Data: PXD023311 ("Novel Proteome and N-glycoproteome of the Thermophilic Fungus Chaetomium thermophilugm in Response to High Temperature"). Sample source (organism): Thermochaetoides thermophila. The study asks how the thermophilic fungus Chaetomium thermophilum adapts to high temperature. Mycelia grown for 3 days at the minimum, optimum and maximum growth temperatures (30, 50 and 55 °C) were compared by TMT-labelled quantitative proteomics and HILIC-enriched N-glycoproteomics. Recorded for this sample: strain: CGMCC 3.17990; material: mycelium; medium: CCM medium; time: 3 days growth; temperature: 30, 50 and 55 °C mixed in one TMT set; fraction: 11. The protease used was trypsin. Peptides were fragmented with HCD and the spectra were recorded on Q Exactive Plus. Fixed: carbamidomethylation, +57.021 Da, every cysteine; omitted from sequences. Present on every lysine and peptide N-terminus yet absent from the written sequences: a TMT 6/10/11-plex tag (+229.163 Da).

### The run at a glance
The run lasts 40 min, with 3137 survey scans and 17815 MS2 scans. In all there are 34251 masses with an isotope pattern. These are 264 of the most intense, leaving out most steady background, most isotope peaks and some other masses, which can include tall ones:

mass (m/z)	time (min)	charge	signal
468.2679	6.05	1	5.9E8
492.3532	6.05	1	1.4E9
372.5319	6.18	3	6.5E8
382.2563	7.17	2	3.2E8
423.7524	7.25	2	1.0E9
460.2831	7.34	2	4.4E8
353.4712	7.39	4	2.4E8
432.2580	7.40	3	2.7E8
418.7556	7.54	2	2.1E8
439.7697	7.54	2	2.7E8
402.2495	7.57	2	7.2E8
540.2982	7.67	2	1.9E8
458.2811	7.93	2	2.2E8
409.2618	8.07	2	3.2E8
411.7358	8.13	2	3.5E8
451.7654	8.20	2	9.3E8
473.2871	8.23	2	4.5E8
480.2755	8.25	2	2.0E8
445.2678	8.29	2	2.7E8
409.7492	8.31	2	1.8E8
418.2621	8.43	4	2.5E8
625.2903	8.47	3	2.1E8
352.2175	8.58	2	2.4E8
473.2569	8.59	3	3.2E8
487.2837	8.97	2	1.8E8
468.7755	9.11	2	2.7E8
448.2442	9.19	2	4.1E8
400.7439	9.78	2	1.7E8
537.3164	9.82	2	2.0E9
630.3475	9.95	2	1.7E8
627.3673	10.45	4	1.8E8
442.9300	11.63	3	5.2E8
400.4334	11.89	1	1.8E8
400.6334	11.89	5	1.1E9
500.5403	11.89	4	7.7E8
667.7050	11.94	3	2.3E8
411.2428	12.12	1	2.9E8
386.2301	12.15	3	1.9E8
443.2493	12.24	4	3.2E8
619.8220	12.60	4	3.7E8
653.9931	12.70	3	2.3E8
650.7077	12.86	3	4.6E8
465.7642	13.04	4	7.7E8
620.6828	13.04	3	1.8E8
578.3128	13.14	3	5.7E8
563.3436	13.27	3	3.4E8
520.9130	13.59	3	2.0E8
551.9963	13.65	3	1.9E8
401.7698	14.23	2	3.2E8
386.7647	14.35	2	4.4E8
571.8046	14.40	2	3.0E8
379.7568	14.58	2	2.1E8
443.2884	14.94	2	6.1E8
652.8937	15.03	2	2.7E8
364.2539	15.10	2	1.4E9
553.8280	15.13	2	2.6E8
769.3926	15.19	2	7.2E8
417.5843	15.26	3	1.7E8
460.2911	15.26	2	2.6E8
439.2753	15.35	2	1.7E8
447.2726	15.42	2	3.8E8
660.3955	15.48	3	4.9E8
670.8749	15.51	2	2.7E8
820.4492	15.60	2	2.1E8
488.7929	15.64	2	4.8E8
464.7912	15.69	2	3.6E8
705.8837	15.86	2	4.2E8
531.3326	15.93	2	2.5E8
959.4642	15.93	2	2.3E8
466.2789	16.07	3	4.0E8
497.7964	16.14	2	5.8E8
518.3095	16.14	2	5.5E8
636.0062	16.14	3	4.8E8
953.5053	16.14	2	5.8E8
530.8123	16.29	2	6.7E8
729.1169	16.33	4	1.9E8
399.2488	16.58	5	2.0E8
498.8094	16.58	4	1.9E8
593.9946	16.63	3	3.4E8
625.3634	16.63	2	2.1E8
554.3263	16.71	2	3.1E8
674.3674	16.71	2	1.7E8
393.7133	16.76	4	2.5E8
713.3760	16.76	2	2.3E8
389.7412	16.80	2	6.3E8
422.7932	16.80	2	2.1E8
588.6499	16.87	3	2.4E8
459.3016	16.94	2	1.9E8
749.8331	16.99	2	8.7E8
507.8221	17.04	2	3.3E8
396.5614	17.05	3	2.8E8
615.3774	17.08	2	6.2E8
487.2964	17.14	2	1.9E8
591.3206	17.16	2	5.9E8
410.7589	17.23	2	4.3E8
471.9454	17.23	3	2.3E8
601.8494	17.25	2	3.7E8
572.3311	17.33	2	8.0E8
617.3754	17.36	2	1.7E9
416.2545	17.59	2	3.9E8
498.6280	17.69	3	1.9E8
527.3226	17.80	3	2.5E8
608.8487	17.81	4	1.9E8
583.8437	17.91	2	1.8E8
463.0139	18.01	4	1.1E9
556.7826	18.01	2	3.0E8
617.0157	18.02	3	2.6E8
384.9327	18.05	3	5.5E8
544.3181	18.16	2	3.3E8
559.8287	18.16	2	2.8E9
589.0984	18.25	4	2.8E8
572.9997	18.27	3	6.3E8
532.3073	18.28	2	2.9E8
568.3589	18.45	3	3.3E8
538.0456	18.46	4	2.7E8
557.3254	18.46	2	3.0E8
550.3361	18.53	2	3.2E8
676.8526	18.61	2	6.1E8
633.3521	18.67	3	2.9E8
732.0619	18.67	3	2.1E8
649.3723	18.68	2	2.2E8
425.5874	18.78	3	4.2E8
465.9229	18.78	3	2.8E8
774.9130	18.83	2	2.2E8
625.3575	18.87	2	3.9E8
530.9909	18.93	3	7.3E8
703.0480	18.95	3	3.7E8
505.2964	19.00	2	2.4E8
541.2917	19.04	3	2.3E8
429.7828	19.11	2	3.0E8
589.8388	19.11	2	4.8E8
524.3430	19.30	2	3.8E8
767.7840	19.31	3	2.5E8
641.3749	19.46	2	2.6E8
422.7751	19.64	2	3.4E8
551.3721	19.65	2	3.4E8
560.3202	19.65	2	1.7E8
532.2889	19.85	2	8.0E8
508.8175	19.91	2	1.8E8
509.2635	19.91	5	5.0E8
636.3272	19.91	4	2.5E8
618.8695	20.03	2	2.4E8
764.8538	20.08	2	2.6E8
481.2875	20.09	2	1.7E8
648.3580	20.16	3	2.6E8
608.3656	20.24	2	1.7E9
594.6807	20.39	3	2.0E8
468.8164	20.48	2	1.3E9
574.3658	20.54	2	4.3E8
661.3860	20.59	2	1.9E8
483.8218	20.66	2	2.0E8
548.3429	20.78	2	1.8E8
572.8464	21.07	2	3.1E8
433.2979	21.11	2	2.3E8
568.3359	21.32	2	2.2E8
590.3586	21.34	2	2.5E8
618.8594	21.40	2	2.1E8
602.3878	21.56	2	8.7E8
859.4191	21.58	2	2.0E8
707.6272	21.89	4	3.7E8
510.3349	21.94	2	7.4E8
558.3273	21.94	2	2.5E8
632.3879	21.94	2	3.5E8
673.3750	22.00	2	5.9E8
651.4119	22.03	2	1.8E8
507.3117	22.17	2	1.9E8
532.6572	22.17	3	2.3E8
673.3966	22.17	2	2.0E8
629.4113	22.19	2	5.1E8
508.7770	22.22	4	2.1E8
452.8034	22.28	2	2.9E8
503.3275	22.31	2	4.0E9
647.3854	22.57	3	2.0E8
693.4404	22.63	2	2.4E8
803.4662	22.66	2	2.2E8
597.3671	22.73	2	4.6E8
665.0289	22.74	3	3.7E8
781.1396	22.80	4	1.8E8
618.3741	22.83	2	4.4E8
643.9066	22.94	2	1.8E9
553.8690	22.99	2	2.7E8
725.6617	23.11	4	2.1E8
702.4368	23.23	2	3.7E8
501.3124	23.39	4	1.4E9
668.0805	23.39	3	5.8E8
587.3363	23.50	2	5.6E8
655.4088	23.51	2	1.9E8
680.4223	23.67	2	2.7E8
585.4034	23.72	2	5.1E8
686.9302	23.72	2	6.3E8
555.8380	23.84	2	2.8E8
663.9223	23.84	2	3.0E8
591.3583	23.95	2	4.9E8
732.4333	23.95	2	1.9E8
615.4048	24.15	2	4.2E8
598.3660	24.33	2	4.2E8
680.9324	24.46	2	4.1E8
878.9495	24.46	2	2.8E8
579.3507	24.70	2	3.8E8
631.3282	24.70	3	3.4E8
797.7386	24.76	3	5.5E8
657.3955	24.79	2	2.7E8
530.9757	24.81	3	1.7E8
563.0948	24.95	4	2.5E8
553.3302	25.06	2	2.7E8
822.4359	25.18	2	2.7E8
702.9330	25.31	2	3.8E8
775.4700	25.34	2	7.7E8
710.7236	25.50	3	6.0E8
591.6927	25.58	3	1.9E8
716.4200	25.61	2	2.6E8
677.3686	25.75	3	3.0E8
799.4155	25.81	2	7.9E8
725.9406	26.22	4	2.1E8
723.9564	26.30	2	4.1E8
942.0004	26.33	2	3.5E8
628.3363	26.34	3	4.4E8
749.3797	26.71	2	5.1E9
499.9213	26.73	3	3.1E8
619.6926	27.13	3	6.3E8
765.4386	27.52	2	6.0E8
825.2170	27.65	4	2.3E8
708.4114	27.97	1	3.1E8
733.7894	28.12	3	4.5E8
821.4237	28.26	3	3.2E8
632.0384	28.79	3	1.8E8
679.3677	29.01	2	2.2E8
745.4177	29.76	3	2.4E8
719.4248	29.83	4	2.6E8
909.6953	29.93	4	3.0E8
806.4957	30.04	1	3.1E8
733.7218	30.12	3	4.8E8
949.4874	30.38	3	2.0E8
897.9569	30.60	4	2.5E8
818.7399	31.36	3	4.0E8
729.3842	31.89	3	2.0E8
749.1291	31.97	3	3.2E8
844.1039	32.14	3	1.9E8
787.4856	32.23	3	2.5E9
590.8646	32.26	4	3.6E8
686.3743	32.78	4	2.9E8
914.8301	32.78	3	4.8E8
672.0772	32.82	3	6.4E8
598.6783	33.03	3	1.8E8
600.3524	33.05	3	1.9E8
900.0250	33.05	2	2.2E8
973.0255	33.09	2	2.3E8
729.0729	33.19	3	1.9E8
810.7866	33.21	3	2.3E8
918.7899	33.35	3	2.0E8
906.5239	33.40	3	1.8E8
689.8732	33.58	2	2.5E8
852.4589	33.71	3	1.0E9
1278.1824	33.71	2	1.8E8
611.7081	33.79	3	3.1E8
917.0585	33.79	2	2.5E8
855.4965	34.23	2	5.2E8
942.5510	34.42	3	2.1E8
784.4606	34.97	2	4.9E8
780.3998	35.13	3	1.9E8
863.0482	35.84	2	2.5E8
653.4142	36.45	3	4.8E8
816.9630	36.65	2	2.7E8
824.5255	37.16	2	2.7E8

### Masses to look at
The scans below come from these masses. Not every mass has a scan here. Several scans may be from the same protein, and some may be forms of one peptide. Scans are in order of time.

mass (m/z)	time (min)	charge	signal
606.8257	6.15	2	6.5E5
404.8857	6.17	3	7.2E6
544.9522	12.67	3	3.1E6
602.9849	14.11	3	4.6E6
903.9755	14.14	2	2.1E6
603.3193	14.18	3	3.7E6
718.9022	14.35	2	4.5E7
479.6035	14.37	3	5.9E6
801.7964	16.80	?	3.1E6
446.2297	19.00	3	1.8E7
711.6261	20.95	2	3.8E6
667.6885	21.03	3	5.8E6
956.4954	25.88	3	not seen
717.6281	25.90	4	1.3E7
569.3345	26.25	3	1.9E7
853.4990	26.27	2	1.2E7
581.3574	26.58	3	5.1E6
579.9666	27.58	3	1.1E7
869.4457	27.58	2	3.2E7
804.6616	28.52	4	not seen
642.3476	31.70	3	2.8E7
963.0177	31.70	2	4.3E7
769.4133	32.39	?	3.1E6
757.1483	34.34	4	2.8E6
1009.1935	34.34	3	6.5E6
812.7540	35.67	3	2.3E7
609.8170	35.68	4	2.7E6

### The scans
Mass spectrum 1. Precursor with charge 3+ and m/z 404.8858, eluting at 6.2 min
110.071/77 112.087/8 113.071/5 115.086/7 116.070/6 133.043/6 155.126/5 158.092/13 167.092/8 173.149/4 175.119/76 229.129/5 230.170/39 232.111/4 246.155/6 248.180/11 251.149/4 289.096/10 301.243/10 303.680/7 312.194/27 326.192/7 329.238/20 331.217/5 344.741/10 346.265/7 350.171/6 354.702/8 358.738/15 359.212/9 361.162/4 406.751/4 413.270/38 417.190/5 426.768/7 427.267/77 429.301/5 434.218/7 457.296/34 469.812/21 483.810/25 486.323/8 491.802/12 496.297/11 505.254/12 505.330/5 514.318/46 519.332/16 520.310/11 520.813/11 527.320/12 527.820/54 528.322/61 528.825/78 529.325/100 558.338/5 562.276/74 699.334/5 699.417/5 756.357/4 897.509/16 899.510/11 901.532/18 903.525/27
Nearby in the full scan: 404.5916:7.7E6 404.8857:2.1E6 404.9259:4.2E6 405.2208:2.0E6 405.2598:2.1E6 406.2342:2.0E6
Marked peaks: 175.119: y1, 434.218: y3, 505.254: y4, 562.276: y5, 699.334: y6, 350.171: y6++, 756.357: y7, 329.238: b1, 457.296: b2, 514.318: b3, 326.192: b4++, 354.702: b5++, 158.092: y1-NH3, 417.190: y3-NH3, 301.243: a1, 429.301: a2, 486.323: a3, 289.096: GAC internal, 110.071: H immonium, 112.087: R-NH3 immonium, 133.043: C(cam) immonium, 230.170: intact tag
Shortlist:
* VQGHGACVR, 0.99

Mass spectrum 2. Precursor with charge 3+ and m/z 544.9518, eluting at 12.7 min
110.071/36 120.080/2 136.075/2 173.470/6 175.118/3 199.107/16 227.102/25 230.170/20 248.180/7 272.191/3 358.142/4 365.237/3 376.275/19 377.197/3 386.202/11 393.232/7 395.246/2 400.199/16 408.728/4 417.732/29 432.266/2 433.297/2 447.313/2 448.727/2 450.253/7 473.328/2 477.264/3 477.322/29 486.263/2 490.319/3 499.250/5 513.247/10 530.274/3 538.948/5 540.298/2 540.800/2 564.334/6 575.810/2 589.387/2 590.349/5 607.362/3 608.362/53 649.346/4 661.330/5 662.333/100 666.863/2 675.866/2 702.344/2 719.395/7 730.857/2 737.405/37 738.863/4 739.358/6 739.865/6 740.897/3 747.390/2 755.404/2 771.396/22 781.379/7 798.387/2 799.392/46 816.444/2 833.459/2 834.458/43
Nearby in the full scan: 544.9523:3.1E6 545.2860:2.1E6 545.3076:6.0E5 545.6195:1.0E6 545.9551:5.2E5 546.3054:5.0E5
Marked peaks: 376.275: y1, 477.322: y2, 608.362: y3, 737.405: y4, 834.458: y5, 417.732: y5++, 486.263: y6++, 393.232: b1, 450.253: b2, 662.333: b4, 799.392: b5, 400.199: b5++, 448.727: b6++, 513.247: b7++, 590.349: y3-H2O, 719.395: y4-H2O, 816.444: y5-H2O, 408.728: y5-H2O++, 781.379: b5-H2O, 365.237: a1, 771.396: a5, 538.948: precursor-H2O+++, 199.107: PE-CO internal, 227.102: PE internal, 358.142: PEM internal, 110.071: H immonium, 136.075: Y immonium, 230.170: intact tag
Shortlist:
* YGPDHPEMTK, 0.99

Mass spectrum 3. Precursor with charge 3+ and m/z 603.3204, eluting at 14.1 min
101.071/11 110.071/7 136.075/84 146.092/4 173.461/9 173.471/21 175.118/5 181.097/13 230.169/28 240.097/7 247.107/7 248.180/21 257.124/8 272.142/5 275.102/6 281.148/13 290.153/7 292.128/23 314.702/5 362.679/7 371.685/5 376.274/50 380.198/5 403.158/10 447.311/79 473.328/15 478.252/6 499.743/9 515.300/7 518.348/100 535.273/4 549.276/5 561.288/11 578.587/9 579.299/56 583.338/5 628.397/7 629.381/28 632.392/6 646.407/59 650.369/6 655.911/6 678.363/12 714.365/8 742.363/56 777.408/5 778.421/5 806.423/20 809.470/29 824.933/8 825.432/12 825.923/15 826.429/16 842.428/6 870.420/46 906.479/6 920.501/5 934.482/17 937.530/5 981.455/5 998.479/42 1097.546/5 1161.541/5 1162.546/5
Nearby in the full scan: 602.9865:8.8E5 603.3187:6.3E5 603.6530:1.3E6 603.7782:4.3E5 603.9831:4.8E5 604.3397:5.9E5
Marked peaks: 376.274: y1, 447.311: y2, 518.348: y3, 646.407: y4, 809.470: y5, 937.530: y6, 478.252: b2, 579.299: b3, 742.363: b4, 870.420: b5, 998.479: b6, 1161.541: b7, 628.397: y4-H2O, 629.381: y4-NH3, 920.501: y6-NH3, 515.300: b3-CH4SO, 561.288: b3-H2O, 678.363: b4-CH4SO, 806.423: b5-CH4SO, 934.482: b6-CH4SO, 981.455: b6-NH3, 1097.546: b7-CH4SO, 714.365: a4, 842.428: a5, 257.124: QQ internal, 292.128: YQ internal, 101.071: Q immonium, 136.075: Y immonium, 230.169: intact tag, 1162.546: b7 iso1
Shortlist:
* M[Oxidation]TTYQQYQAAK picked at isotope +1, 0.99

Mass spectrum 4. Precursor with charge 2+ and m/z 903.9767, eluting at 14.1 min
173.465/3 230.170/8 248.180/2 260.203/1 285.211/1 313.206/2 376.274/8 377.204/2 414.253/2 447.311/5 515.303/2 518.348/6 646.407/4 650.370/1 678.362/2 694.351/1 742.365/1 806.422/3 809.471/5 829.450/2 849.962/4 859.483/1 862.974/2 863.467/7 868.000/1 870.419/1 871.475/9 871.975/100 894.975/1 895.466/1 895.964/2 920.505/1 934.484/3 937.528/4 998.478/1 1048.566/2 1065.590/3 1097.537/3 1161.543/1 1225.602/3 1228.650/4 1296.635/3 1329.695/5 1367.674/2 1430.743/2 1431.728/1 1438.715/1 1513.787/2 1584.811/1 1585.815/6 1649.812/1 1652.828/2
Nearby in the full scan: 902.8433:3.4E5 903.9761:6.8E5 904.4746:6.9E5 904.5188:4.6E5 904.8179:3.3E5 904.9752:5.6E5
Marked peaks: 376.274: y1, 447.311: y2, 518.348: y3, 646.407: y4, 809.471: y5, 937.528: y6, 1065.590: y7, 1228.650: y8, 1329.695: y9, 1430.743: y10, 377.204: b1, 742.365: b4, 870.419: b5, 998.478: b6, 1161.543: b7, 920.505: y6-NH3, 1048.566: y7-NH3, 414.253: b2-CH4SO, 515.303: b3-CH4SO, 678.362: b4-CH4SO, 806.422: b5-CH4SO, 934.484: b6-CH4SO, 1097.537: b7-CH4SO, 1225.602: b8-CH4SO, 1296.635: b9-CH4SO, 1367.674: b10-CH4SO, 871.975: precursor-CH4SO++, 894.975: precursor-H2O++, 895.466: precursor-NH3++, 230.170: intact tag, 895.964: precursor-NH3++ iso1
Shortlist:
* M[Oxidation]TTYQQYQAAK, 0.99

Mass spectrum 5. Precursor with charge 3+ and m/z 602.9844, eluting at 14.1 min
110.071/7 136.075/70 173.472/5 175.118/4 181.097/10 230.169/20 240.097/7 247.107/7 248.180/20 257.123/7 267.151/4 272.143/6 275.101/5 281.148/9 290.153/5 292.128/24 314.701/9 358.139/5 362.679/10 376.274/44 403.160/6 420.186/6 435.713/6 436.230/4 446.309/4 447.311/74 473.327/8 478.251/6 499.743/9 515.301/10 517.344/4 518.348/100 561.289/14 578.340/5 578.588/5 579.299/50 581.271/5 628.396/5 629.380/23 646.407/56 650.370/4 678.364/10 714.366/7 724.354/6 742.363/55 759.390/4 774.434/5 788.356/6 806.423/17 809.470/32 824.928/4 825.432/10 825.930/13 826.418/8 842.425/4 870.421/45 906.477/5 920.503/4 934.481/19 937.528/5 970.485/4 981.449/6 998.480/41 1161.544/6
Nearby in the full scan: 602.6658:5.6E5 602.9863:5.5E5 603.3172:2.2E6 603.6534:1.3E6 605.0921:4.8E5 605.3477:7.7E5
Same neutral mass as scan 4, at another charge and at about the same time. The peaks in common include scan 4's b6, b7, y1, y2, y3, y4, y5 and y6.
Marked peaks: 376.274: y1, 447.311: y2, 518.348: y3, 646.407: y4, 809.470: y5, 937.528: y6, 478.251: b2, 579.299: b3, 742.363: b4, 870.421: b5, 998.480: b6, 1161.544: b7, 628.396: y4-H2O, 629.380: y4-NH3, 920.503: y6-NH3, 515.301: b3-CH4SO, 561.289: b3-H2O, 678.364: b4-CH4SO, 724.354: b4-H2O, 806.423: b5-CH4SO, 934.481: b6-CH4SO, 981.449: b6-NH3, 714.366: a4, 842.425: a5, 970.485: a6, 257.123: QQ internal, 292.128: YQ internal, 420.186: YQQ internal, 136.075: Y immonium, 230.169: intact tag
Shortlist:
* M[Oxidation]TTYQQYQAAK, 0.99

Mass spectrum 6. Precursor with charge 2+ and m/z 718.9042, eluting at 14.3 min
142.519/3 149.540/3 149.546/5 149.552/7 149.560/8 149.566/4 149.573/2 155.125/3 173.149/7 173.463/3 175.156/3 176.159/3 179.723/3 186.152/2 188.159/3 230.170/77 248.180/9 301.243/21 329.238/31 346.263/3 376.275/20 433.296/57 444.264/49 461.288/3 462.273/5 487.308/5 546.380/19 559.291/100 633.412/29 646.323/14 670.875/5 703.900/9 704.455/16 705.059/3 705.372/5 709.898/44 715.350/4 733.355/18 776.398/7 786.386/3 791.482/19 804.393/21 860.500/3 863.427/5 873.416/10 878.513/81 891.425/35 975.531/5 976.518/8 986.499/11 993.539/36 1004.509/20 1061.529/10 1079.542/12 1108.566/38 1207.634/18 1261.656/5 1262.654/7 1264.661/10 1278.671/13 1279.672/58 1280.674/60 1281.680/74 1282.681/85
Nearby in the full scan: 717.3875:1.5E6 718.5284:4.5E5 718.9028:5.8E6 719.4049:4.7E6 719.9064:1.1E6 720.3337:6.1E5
Marked peaks: 376.275: y1, 433.296: y2, 546.380: y3, 633.412: y4, 704.455: y5, 791.482: y6, 878.513: y7, 993.539: y8, 1108.566: y9, 329.238: b1, 444.264: b2, 559.291: b3, 646.323: b4, 733.355: b5, 804.393: b6, 891.425: b7, 1004.509: b8, 1061.529: b9, 860.500: y7-H2O, 975.531: y8-H2O, 976.518: y8-NH3, 715.350: b5-H2O, 786.386: b6-H2O, 873.416: b7-H2O, 986.499: b8-H2O, 301.243: a1, 776.398: a6, 863.427: a7, 709.898: precursor-H2O++, 230.170: intact tag
Shortlist:
* VDDSSASIGK, 0.99

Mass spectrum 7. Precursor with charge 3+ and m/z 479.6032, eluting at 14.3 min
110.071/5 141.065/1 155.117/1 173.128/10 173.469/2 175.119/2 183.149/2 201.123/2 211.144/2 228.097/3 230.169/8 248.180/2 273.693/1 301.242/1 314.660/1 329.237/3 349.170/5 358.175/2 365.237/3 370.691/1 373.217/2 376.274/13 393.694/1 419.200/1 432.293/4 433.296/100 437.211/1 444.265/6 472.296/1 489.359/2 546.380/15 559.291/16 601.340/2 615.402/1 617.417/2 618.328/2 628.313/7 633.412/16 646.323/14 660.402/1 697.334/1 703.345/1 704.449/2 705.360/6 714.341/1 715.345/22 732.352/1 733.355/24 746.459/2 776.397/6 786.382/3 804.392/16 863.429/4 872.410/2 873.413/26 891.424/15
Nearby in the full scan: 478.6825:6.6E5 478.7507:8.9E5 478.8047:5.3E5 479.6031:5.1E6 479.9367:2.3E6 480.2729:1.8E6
The same neutral mass as scan 6, at another charge and at about the same time. Shared peaks include that scan's b5, b6, b7, y1, y2, y3, y4 and y5.
Marked peaks: 376.274: y1, 433.296: y2, 546.380: y3, 273.693: y3++, 633.412: y4, 704.449: y5, 329.237: b1, 444.265: b2, 559.291: b3, 646.323: b4, 733.355: b5, 804.392: b6, 891.424: b7, 615.402: y4-H2O, 628.313: b4-H2O, 715.345: b5-H2O, 786.382: b6-H2O, 873.413: b7-H2O, 301.242: a1, 618.328: a4, 705.360: a5, 776.397: a6, 863.429: a7, 173.128: SI-CO internal, 201.123: SI internal, 230.169: intact tag
Shortlist:
* VDDSSASIGK, 0.99

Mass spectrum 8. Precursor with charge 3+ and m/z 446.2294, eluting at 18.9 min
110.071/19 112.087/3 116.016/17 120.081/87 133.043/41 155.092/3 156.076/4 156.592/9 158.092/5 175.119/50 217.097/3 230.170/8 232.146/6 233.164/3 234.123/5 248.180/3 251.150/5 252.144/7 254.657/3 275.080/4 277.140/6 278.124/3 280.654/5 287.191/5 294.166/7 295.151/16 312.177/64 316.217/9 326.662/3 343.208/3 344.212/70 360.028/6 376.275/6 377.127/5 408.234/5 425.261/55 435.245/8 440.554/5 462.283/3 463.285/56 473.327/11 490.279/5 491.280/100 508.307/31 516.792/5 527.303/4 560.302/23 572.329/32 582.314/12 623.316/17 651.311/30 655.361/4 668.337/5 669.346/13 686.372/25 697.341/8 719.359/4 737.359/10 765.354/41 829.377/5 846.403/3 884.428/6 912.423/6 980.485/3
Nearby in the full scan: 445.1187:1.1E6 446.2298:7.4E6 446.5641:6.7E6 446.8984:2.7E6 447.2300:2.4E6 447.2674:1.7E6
Marked peaks: 175.119: y1, 312.177: y2, 156.592: y2++, 425.261: y3, 572.329: y4, 686.372: y5, 846.403: y6, 287.191: b1, 344.212: b2, 491.280: b3, 651.311: b4, 765.354: b5, 912.423: b6, 158.092: y1-NH3, 294.166: y2-H2O, 295.151: y2-NH3, 408.234: y3-NH3, 669.346: y5-NH3, 829.377: y6-NH3, 316.217: a2, 463.285: a3, 623.316: a4, 737.359: a5, 884.428: a6, 440.554: precursor-NH3+++, 251.150: IH internal, 275.080: CN internal, 110.071: H immonium, 112.087: R-NH3 immonium, 120.081: F immonium, 133.043: C(cam) immonium, 230.170: intact tag
Shortlist:
* GGFCNFIHR, 0.99

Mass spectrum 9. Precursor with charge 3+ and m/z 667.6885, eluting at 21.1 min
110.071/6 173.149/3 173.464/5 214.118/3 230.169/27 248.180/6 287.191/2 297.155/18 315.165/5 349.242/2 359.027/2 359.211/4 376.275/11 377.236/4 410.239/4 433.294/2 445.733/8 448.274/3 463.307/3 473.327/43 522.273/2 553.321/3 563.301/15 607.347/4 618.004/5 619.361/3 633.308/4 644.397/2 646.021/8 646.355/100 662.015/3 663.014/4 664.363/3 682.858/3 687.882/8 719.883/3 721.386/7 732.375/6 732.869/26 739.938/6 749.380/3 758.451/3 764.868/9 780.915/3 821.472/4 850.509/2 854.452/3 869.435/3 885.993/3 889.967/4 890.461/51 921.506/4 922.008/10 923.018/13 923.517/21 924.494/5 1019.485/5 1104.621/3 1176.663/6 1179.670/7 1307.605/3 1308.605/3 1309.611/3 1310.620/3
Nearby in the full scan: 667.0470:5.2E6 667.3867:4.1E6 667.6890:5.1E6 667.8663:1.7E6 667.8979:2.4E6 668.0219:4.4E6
Marked peaks: 376.275: y1, 473.327: y2, 553.321: y5++, 719.883: y7++, 377.236: b1, 448.274: b2, 563.301: b3, 749.380: b4, 764.868: b8++, 687.882: y7-CH4SO++, 349.242: a1, 721.386: a4, 646.355: precursor-CH4SO+++, 662.015: precursor-NH3+++, 230.169: intact tag
Shortlist:
* FADWM[Oxidation]CKDPK, 0.99

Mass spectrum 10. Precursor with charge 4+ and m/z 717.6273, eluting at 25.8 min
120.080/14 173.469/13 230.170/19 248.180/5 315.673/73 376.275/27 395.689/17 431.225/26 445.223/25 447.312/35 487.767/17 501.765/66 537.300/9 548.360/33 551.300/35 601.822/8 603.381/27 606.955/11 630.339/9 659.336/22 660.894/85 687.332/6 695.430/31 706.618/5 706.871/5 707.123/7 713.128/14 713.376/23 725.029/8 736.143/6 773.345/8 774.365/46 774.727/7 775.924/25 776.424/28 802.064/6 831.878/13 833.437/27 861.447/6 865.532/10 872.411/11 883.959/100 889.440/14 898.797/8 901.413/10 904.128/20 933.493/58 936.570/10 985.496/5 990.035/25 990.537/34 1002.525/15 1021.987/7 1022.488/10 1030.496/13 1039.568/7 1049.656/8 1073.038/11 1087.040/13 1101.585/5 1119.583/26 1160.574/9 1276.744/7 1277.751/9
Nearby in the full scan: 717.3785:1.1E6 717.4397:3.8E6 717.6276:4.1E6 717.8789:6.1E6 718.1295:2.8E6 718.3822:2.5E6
Marked peaks: 376.275: y1, 447.312: y2, 548.360: y3, 695.430: y4, 865.532: y6, 936.570: y7, 1049.656: y8, 603.381: y9++, 660.894: y10++, 775.924: y12++, 833.437: y13++, 883.959: y14++, 933.493: y15++, 990.035: y16++, 1039.568: y17++, 1119.583: y18++, 630.339: b3, 315.673: b3++, 395.689: b4++, 889.440: b5, 445.223: b5++, 1002.525: b6, 501.765: b6++, 1101.585: b7, 551.300: b7++, 601.822: b8++, 659.336: b9++, 774.365: b11++, 831.878: b12++, 606.955: b13+++, 1030.496: b16++, 687.332: b16+++, 1087.040: b17++, 725.029: b17+++, 1160.574: b18++, 773.345: b4-NH3, 872.411: b5-NH3, 985.496: b6-NH3, 901.413: b13-NH3++, 1021.987: b16-NH3++, 861.447: a5, 713.128: precursor-H2O++++, 713.376: precursor-NH3++++, 120.080: F immonium, 230.170: intact tag, 776.424: y12++ iso1, 990.537: y16++ iso1, 1022.488: b16-NH3++ iso1
Shortlist:
* REDCVLVTDDDDRIAGIFTAK, 0.99

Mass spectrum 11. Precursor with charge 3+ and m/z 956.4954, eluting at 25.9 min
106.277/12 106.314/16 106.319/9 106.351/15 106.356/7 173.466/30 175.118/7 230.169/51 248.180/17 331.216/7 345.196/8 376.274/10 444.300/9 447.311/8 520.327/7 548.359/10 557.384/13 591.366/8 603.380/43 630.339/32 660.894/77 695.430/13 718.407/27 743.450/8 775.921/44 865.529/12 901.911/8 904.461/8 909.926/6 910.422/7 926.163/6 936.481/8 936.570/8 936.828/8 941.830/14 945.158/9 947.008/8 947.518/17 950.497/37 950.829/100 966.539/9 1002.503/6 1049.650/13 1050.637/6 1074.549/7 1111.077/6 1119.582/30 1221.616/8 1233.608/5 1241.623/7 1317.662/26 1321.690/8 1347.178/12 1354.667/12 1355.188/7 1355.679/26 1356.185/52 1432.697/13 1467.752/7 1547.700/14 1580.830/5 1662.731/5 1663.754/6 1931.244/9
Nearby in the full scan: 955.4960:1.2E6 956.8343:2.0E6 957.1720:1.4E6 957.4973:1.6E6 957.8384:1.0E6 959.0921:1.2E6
The same neutral mass as scan 10, at another charge and at about the same time. Shared peaks include scan 10's y4, y6, y7, y8, y9++, y10++, y12++ and y18++.
Marked peaks: 376.274: y1, 447.311: y2, 548.359: y3, 695.430: y4, 865.529: y6, 936.570: y7, 1049.650: y8, 603.380: y9++, 660.894: y10++, 718.407: y11++, 775.921: y12++, 1119.582: y18++, 1241.623: y20++, 630.339: b3, 1317.662: b9, 1432.697: b10, 1662.731: b12, 909.926: b13++, 1111.077: y18-NH3++, 950.497: precursor-H2O+++, 950.829: precursor-NH3+++, 230.169: intact tag, 910.422: b13++ iso1
Shortlist:
* REDCVLVTDDDDRIAGIFTAK, 0.90

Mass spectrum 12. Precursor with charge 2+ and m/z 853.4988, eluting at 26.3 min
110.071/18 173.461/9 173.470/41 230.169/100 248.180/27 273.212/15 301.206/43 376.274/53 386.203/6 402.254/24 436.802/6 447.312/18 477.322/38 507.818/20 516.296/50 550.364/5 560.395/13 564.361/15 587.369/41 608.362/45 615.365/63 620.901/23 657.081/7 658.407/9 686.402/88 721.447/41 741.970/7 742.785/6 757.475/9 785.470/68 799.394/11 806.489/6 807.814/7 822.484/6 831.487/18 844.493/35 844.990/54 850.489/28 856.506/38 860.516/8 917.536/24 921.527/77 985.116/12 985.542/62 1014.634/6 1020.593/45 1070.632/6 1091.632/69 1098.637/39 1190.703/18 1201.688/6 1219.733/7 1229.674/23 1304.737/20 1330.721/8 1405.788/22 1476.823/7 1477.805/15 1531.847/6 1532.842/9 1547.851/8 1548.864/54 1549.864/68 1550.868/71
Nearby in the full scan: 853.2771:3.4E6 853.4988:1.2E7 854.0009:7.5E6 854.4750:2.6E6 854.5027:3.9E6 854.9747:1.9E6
Marked peaks: 376.274: y1, 477.322: y2, 608.362: y3, 721.447: y4, 850.489: y5, 921.527: y6, 1020.593: y7, 1091.632: y8, 1190.703: y9, 1304.737: y10, 1405.788: y11, 301.206: b1, 402.254: b2, 516.296: b3, 615.365: b4, 686.402: b5, 785.470: b6, 856.506: b7, 985.542: b8, 1098.637: b9, 1229.674: b10, 1330.721: b11, 273.212: a1, 587.369: a4, 658.407: a5, 757.475: a6, 1070.632: a9, 844.493: precursor-H2O++, 844.990: precursor-NH3++, 386.203: TNVA internal, 230.169: intact tag
Shortlist:
* ATNVAVAEIMTK, 0.99

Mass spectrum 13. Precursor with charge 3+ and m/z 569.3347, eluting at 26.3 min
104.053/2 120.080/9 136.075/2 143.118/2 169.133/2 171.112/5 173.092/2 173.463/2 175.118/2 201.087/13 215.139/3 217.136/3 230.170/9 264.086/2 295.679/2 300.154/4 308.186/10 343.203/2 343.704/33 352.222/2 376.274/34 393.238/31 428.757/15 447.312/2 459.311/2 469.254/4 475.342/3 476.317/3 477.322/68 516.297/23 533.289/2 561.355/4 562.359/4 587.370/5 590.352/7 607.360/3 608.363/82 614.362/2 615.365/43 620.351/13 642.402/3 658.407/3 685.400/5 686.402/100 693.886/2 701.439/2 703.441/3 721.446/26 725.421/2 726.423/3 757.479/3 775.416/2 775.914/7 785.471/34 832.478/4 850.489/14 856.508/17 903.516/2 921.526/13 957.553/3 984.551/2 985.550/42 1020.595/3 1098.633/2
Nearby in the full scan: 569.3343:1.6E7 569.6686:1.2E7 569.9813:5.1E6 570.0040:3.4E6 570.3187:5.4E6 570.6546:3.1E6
The same neutral mass as scan 12, at another charge and at about the same time. Shared peaks include scan 12's b9, y1, y2, y3, y4, y5, y6 and y7.
Marked peaks: 376.274: y1, 477.322: y2, 608.363: y3, 721.446: y4, 850.489: y5, 921.526: y6, 1020.595: y7, 516.297: b3, 615.365: b4, 686.402: b5, 785.471: b6, 856.508: b7, 985.550: b8, 1098.633: b9, 459.311: y2-H2O, 590.352: y3-H2O, 295.679: y3-H2O++, 703.441: y4-H2O, 352.222: y4-H2O++, 832.478: y5-H2O, 903.516: y6-H2O, 587.370: a4, 658.407: a5, 757.479: a6, 957.553: a8, 143.118: VA-CO internal, 171.112: VA internal, 173.092: AE-CO internal, 201.087: AE internal, 300.154: VAE internal, 104.053: M immonium, 230.170: intact tag
Shortlist:
* ATNVAVAEIMTK, 0.99

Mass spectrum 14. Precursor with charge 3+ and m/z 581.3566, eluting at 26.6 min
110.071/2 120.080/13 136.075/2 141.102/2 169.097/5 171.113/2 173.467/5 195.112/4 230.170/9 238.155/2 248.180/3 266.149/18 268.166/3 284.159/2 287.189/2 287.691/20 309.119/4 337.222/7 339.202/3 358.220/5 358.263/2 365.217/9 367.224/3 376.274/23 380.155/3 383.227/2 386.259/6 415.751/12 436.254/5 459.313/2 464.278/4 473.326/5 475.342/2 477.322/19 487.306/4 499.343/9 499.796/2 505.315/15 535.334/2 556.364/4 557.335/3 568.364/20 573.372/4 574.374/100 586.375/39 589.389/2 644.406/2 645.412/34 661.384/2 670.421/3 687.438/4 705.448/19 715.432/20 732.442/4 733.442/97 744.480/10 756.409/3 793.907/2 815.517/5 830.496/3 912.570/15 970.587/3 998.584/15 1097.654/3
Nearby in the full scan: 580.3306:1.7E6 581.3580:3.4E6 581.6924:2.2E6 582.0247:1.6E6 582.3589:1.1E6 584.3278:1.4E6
Marked peaks: 376.274: y1, 477.322: y2, 574.374: y3, 287.691: y3++, 645.412: y4, 744.480: y5, 815.517: y6, 912.570: y7, 505.315: y8++, 287.189: b1, 386.259: b2, 499.343: b3, 586.375: b4, 733.442: b5, 830.496: b6, 998.584: b8, 1097.654: b9, 459.313: y2-H2O, 556.364: y3-H2O, 568.364: b4-H2O, 715.432: b5-H2O, 358.263: a2, 705.448: a5, 970.587: a8, 141.102: PA-CO internal, 169.097: PA internal, 171.113: AV internal, 195.112: PP internal, 266.149: PPA internal, 268.166: PAV internal, 339.202: PAVA internal, 365.217: PPAV internal, 436.254: PPAVA internal, 120.080: F immonium, 230.170: intact tag
Shortlist:
* GVLSFPPAVAPTK, 0.99

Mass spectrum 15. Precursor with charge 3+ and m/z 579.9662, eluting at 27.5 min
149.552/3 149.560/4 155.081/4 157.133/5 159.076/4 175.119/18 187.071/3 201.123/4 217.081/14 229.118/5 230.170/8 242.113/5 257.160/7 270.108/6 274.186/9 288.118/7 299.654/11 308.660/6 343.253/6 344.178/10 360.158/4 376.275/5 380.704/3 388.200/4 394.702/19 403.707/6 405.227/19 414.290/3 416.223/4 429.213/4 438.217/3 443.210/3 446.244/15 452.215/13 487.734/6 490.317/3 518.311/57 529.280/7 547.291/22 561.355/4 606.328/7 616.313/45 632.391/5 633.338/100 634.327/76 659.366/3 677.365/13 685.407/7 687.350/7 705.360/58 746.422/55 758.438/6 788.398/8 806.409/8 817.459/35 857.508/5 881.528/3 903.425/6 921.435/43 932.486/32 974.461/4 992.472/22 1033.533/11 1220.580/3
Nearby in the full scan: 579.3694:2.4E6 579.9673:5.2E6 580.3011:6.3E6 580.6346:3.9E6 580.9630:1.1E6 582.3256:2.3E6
Marked peaks: 175.119: y1, 274.186: y2, 405.227: y3, 518.311: y4, 633.338: y5, 746.422: y6, 817.459: y7, 932.486: y8, 1033.533: y9, 446.244: b2, 547.291: b3, 634.327: b4, 705.360: b5, 806.409: b6, 921.435: b7, 992.472: b8, 1220.580: b10, 257.160: y2-NH3, 388.200: y3-NH3, 308.660: y5-NH3++, 529.280: b3-H2O, 616.313: b4-H2O, 687.350: b5-H2O, 788.398: b6-H2O, 903.425: b7-H2O, 974.461: b8-H2O, 606.328: a4, 677.365: a5, 159.076: SA internal, 187.071: DA internal, 201.123: LD-CO internal, 217.081: DT internal, 229.118: LD internal, 270.108: ATD-H2O internal, 288.118: ATD internal, 360.158: DLM internal, 230.170: intact tag
Shortlist:
* TDTSATDALDLMVR, 0.99

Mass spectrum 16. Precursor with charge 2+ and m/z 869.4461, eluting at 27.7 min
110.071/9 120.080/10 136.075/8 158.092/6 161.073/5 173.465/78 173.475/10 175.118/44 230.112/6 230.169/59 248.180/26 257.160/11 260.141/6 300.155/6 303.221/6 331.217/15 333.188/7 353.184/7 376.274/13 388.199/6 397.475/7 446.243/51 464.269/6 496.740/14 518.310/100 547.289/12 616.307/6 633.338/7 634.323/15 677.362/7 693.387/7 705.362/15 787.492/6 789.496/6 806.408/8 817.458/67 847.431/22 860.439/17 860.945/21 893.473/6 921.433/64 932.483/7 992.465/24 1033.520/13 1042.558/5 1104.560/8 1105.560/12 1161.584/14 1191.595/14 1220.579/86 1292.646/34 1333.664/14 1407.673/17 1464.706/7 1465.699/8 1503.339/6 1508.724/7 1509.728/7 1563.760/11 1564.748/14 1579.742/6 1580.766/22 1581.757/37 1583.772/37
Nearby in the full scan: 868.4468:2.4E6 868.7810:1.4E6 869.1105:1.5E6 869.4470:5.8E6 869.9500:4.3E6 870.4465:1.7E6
The same neutral mass as scan 15, in a different charge state and at about the same time. The peaks in common include that scan's b8, b10, y1, y4, y5, y7, y8 and y9.
Marked peaks: 175.118: y1, 518.310: y4, 633.338: y5, 817.458: y7, 932.483: y8, 1033.520: y9, 1104.560: y10, 1191.595: y11, 1292.646: y12, 1407.673: y13, 331.217: b1, 446.243: b2, 547.289: b3, 634.323: b4, 705.362: b5, 806.408: b6, 921.433: b7, 992.465: b8, 1105.560: b9, 1220.579: b10, 1333.664: b11, 1464.706: b12, 1563.760: b13, 158.092: y1-NH3, 257.160: y2-NH3, 388.199: y3-NH3, 616.307: b4-H2O, 303.221: a1, 677.362: a5, 860.439: precursor-H2O++, 300.155: DAL internal, 230.169: intact tag, 860.945: precursor-H2O++ iso1, 1465.699: b12 iso1
Shortlist:
* TDTSATDALDLMVR, 0.99

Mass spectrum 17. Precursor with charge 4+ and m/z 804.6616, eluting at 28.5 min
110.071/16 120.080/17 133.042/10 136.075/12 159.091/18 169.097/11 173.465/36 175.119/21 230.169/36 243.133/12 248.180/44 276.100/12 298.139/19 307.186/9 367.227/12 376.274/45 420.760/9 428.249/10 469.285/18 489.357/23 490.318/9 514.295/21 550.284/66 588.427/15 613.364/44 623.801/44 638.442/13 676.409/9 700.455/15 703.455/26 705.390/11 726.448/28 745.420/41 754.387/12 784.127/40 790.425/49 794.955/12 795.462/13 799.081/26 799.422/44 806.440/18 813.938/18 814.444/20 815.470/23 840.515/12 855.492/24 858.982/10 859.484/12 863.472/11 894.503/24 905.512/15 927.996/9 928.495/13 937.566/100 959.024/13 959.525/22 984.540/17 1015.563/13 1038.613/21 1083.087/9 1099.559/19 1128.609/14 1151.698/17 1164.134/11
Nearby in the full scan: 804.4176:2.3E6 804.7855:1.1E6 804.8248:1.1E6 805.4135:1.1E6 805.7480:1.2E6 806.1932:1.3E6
Marked peaks: 376.274: y1, 489.357: y2, 588.427: y3, 703.455: y4, 840.515: y5, 420.760: y5++, 937.566: y6, 469.285: y6++, 1038.613: y7, 1151.698: y8, 676.409: y10++, 813.938: y12++, 863.472: y13++, 927.996: y14++, 367.227: b1, 514.295: b2, 613.364: b3, 307.186: b3++, 726.448: b4, 855.492: b5, 428.249: b5++, 984.540: b6, 1099.559: b7, 550.284: b7++, 623.801: b8++, 243.133: LE internal, 110.071: H immonium, 120.080: F immonium, 133.042: C(cam) immonium, 230.169: intact tag, 814.444: y12++ iso1, 928.495: y14++ iso1
Shortlist:
* HFVLEEDM[Oxidation]LEVDCTVLTPHDVLK picked at isotope +2, 0.90

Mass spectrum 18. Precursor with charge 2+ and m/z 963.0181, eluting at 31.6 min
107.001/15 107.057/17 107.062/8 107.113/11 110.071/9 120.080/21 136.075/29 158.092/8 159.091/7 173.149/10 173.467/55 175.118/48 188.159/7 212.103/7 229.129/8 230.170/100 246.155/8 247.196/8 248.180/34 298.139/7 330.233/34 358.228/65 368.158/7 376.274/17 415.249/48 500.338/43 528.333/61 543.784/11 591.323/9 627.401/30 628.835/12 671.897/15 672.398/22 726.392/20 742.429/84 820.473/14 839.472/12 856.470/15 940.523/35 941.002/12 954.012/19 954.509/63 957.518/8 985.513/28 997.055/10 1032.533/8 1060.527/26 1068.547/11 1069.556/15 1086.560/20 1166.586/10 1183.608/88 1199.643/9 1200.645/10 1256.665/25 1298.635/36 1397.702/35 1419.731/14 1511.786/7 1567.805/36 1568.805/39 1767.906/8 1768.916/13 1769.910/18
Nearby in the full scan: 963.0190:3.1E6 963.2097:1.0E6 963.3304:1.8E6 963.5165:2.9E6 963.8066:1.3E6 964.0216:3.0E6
Marked peaks: 175.118: y1, 246.155: y2, 726.392: y6, 839.472: y7, 940.523: y8, 1069.556: y9, 1183.608: y10, 1298.635: y11, 1397.702: y12, 1567.805: y14, 358.228: b1, 415.249: b2, 528.333: b3, 627.401: b4, 742.429: b5, 856.470: b6, 985.513: b7, 1086.560: b8, 1199.643: b9, 1256.665: b10, 1419.731: b11, 158.092: y1-NH3, 229.129: y2-NH3, 1166.586: y10-NH3, 1068.547: b8-H2O, 330.233: a1, 500.338: a3, 957.518: a7, 954.012: precursor-H2O++, 954.509: precursor-NH3++, 368.158: GYF internal, 120.080: F immonium, 136.075: Y immonium, 230.170: intact tag, 1200.645: b9 iso1, 1568.805: y14 iso1
Shortlist:
* QGIVDNETLGYFLAR, 0.99

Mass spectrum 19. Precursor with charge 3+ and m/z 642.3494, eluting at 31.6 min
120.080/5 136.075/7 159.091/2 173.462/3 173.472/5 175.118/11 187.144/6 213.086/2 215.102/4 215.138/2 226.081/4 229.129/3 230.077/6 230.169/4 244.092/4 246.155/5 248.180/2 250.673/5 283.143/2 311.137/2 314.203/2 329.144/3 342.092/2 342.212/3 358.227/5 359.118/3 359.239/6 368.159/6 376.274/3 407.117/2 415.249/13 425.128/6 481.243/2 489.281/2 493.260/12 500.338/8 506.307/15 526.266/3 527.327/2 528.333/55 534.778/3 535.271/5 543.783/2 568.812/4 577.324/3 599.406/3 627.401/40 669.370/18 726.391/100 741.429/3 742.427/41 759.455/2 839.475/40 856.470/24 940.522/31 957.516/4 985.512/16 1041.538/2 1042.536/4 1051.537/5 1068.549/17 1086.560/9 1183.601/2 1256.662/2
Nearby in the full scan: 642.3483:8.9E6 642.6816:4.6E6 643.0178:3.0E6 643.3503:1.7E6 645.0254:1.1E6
Same neutral mass as scan 18, at another charge and at about the same time. The peaks in common include scan 18's b8, b10, y1, y2, y6, y7, y8 and y10.
Marked peaks: 175.118: y1, 246.155: y2, 359.239: y3, 506.307: y4, 669.370: y5, 726.391: y6, 839.475: y7, 940.522: y8, 1183.601: y10, 358.227: b1, 415.249: b2, 528.333: b3, 627.401: b4, 742.427: b5, 856.470: b6, 985.512: b7, 1086.560: b8, 1256.662: b10, 229.129: y2-NH3, 342.212: y3-NH3, 489.281: y4-NH3, 1068.549: b8-H2O, 500.338: a3, 599.406: a4, 957.516: a7, 187.144: TL-CO internal, 215.102: VD internal, 215.138: TL internal, 226.081: NE-H2O internal, 230.077: DN internal, 244.092: NE internal, 283.143: YF-CO internal, 311.137: YF internal, 329.144: VDN internal, 359.118: DNE internal, 368.159: GYF internal, 481.243: LGYF internal, 120.080: F immonium, 136.075: Y immonium, 230.169: intact tag
Shortlist:
* QGIVDNETLGYFLAR, 0.99

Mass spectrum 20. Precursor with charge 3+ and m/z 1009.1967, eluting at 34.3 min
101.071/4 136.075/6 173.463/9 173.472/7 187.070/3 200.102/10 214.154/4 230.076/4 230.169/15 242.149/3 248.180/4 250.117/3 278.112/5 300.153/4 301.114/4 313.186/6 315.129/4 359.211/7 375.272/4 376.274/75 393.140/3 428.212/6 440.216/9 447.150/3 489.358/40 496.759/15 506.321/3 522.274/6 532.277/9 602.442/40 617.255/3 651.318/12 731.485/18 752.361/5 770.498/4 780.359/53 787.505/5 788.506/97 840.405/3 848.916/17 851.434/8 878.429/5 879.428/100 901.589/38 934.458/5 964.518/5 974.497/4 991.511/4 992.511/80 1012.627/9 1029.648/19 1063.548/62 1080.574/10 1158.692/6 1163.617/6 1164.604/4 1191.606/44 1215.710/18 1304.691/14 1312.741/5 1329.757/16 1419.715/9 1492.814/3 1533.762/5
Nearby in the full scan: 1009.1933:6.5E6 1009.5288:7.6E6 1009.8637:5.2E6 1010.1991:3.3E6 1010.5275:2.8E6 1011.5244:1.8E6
Marked peaks: 376.274: y1, 489.358: y2, 602.442: y3, 731.485: y4, 788.506: y5, 901.589: y6, 1029.648: y7, 1158.692: y8, 1215.710: y9, 1329.757: y10, 1492.814: y11, 359.211: b1, 522.274: b2, 651.318: b3, 780.359: b4, 879.428: b5, 992.511: b6, 1063.548: b7, 1191.606: b8, 1304.691: b9, 1419.715: b10, 1533.762: b11, 770.498: y5-H2O, 1012.627: y7-NH3, 506.321: y7-H2O++, 974.497: b6-H2O, 752.361: a4, 851.434: a5, 964.518: a6, 1163.617: a8, 187.070: GE internal, 200.102: AQ internal, 214.154: QI-CO internal, 230.076: DN internal, 242.149: QI internal, 250.117: NY-CO internal, 278.112: NY internal, 300.153: LGE internal, 301.114: NGE internal, 313.186: LAQ internal, 315.129: GEQ internal, 393.140: DNY internal, 428.212: AQID internal, 101.071: Q immonium, 136.075: Y immonium, 230.169: intact tag
Shortlist:
* EYEEVLAQIDNYNGEQLGELIK, 0.99

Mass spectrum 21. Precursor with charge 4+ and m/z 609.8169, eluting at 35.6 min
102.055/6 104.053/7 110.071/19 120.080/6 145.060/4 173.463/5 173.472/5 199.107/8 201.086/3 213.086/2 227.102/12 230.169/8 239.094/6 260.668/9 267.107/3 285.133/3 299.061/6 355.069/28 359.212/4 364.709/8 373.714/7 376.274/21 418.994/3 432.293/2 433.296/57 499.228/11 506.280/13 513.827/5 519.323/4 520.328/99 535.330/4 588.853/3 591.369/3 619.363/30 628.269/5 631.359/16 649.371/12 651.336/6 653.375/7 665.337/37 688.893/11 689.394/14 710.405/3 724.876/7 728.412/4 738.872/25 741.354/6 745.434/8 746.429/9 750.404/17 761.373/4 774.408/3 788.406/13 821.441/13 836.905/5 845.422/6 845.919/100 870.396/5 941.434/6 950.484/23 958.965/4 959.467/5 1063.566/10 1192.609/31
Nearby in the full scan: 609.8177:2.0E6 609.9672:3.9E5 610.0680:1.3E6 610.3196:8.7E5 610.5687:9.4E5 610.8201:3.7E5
Marked peaks: 376.274: y1, 433.296: y2, 520.328: y3, 260.668: y3++, 649.371: y4, 746.429: y5, 373.714: y5++, 359.212: b1, 506.280: b2, 619.363: b3, 750.404: b4, 821.441: b5, 950.484: b6, 1063.566: b7, 1192.609: b8, 665.337: b9++, 738.872: b10++, 788.406: b11++, 845.919: b12++, 958.965: b14++, 631.359: y4-H2O, 728.412: y5-H2O, 364.709: y5-H2O++, 836.905: b12-H2O++, 591.369: a3, 145.060: SG internal, 199.107: PE-CO internal, 201.086: AE internal, 213.086: DP internal, 227.102: PE internal, 267.107: EH internal, 285.133: HF internal, 499.228: HFVD internal, 102.055: E immonium, 104.053: M immonium, 110.071: H immonium, 120.080: F immonium, 230.169: intact tag, 959.467: b14++ iso1
Shortlist:
* EFLMAEIEHFVDPESGK, 0.99

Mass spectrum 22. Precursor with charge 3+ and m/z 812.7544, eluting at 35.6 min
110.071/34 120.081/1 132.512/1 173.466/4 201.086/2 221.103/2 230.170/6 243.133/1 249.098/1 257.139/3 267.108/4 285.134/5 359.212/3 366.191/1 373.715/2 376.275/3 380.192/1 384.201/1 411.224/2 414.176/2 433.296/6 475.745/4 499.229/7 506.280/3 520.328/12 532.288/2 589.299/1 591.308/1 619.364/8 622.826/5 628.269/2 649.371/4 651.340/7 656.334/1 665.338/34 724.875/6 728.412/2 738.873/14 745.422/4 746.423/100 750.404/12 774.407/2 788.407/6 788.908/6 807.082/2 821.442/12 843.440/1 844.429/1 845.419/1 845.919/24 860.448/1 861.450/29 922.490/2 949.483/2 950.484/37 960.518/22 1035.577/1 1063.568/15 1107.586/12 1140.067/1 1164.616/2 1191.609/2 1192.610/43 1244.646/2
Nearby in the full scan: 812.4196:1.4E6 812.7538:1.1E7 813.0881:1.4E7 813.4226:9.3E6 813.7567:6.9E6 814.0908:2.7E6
Same neutral mass as scan 21, at another charge and at about the same time. Recurring here: that scan's b11++, b12++, y1, y2, y3, y4, y5 and y5++.
Marked peaks: 376.275: y1, 433.296: y2, 520.328: y3, 649.371: y4, 746.423: y5, 373.715: y5++, 861.450: y6, 960.518: y7, 1107.586: y8, 1244.646: y9, 622.826: y9++, 359.212: b1, 506.280: b2, 619.364: b3, 750.404: b4, 821.442: b5, 950.484: b6, 1063.568: b7, 1192.610: b8, 665.338: b9++, 738.873: b10++, 788.407: b11++, 845.919: b12++, 728.412: y5-H2O, 843.440: y6-H2O, 844.429: y6-NH3, 656.334: b9-H2O++, 922.490: a6, 1035.577: a7, 1164.616: a8, 807.082: precursor-NH3+++, 201.086: AE internal, 243.133: EI internal, 249.098: EH-H2O internal, 257.139: HF-CO internal, 267.108: EH internal, 285.134: HF internal, 380.192: IEH internal, 384.201: HFV internal, 414.176: EHF internal, 499.229: HFVD internal, 110.071: H immonium, 120.081: F immonium, 230.170: intact tag, 788.908: b11++ iso1
Shortlist:
* EFLMAEIEHFVDPESGK, 0.99

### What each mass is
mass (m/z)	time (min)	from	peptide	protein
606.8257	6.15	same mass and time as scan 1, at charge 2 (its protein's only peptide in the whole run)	VQGHGACVR	Histone deacetylase (G0SBJ2) (rests on one peptide)
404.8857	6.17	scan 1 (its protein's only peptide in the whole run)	VQGHGACVR	Histone deacetylase (G0SBJ2) (rests on one peptide)
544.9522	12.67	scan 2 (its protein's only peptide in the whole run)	YGPDHPEMTK	GPI ethanolamine phosphate transferase 3-like protein (G0S4R5) (rests on one peptide)
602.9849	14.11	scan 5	M[Oxidation]TTYQQYQAAK	Putative 40S ribosomal protein (G0S2Y0)
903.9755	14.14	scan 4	M[Oxidation]TTYQQYQAAK	Putative 40S ribosomal protein (G0S2Y0)
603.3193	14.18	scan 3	M[Oxidation]TTYQQYQAAK picked at isotope +1	Putative 40S ribosomal protein (G0S2Y0)
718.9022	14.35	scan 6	VDDSSASIGK	glycine--tRNA ligase (G0S4S3)
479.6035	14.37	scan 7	VDDSSASIGK	glycine--tRNA ligase (G0S4S3)
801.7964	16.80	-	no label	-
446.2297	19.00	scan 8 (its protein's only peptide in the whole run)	GGFCNFIHR	Putative splicing factor (G0SC69) (rests on one peptide)
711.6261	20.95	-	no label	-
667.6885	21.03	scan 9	FADWM[Oxidation]CKDPK	glycine--tRNA ligase (G0S4S3)
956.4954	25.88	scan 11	REDCVLVTDDDDRIAGIFTAK	Putative 40S ribosomal protein (G0S2Y0)
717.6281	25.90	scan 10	REDCVLVTDDDDRIAGIFTAK	Putative 40S ribosomal protein (G0S2Y0)
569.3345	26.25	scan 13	ATNVAVAEIMTK	Putative 40S ribosomal protein (G0S2Y0)
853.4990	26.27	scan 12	ATNVAVAEIMTK	Putative 40S ribosomal protein (G0S2Y0)
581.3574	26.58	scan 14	GVLSFPPAVAPTK	glycine--tRNA ligase (G0S4S3)
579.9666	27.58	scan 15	TDTSATDALDLMVR	Putative 40S ribosomal protein (G0S2Y0)
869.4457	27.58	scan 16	TDTSATDALDLMVR	Putative 40S ribosomal protein (G0S2Y0)
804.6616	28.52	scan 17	HFVLEEDM[Oxidation]LEVDCTVLTPHDVLK picked at isotope +2	glycine--tRNA ligase (G0S4S3)
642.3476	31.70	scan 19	QGIVDNETLGYFLAR	glycine--tRNA ligase (G0S4S3)
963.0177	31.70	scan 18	QGIVDNETLGYFLAR	glycine--tRNA ligase (G0S4S3)
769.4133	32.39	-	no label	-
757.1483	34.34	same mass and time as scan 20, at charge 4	EYEEVLAQIDNYNGEQLGELIK	glycine--tRNA ligase (G0S4S3)
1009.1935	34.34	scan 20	EYEEVLAQIDNYNGEQLGELIK	glycine--tRNA ligase (G0S4S3)
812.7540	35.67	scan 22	EFLMAEIEHFVDPESGK	glycine--tRNA ligase (G0S4S3)
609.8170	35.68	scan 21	EFLMAEIEHFVDPESGK	glycine--tRNA ligase (G0S4S3)

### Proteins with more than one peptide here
- Scans 3, 4, 5, 10, 11, 12, 13, 15 and 16: 4 peptides of Putative 40S ribosomal protein (CTHT_0018890, G0S2Y0, Chaetomium thermophilum). These scans cover residues 111-131, 144-155, 162-175 and 770-780 of its 1118 residues.
- Scans 6, 7, 9, 14, 17, 18, 19, 20, 21 and 22: 7 peptides of glycine--tRNA ligase (CTHT_0023340, G0S4S3, Chaetomium thermophilum). These scans cover residues 62-84, 92-101, 160-181, 267-283, 322-336, 533-545 and 577-586 of its 664 residues.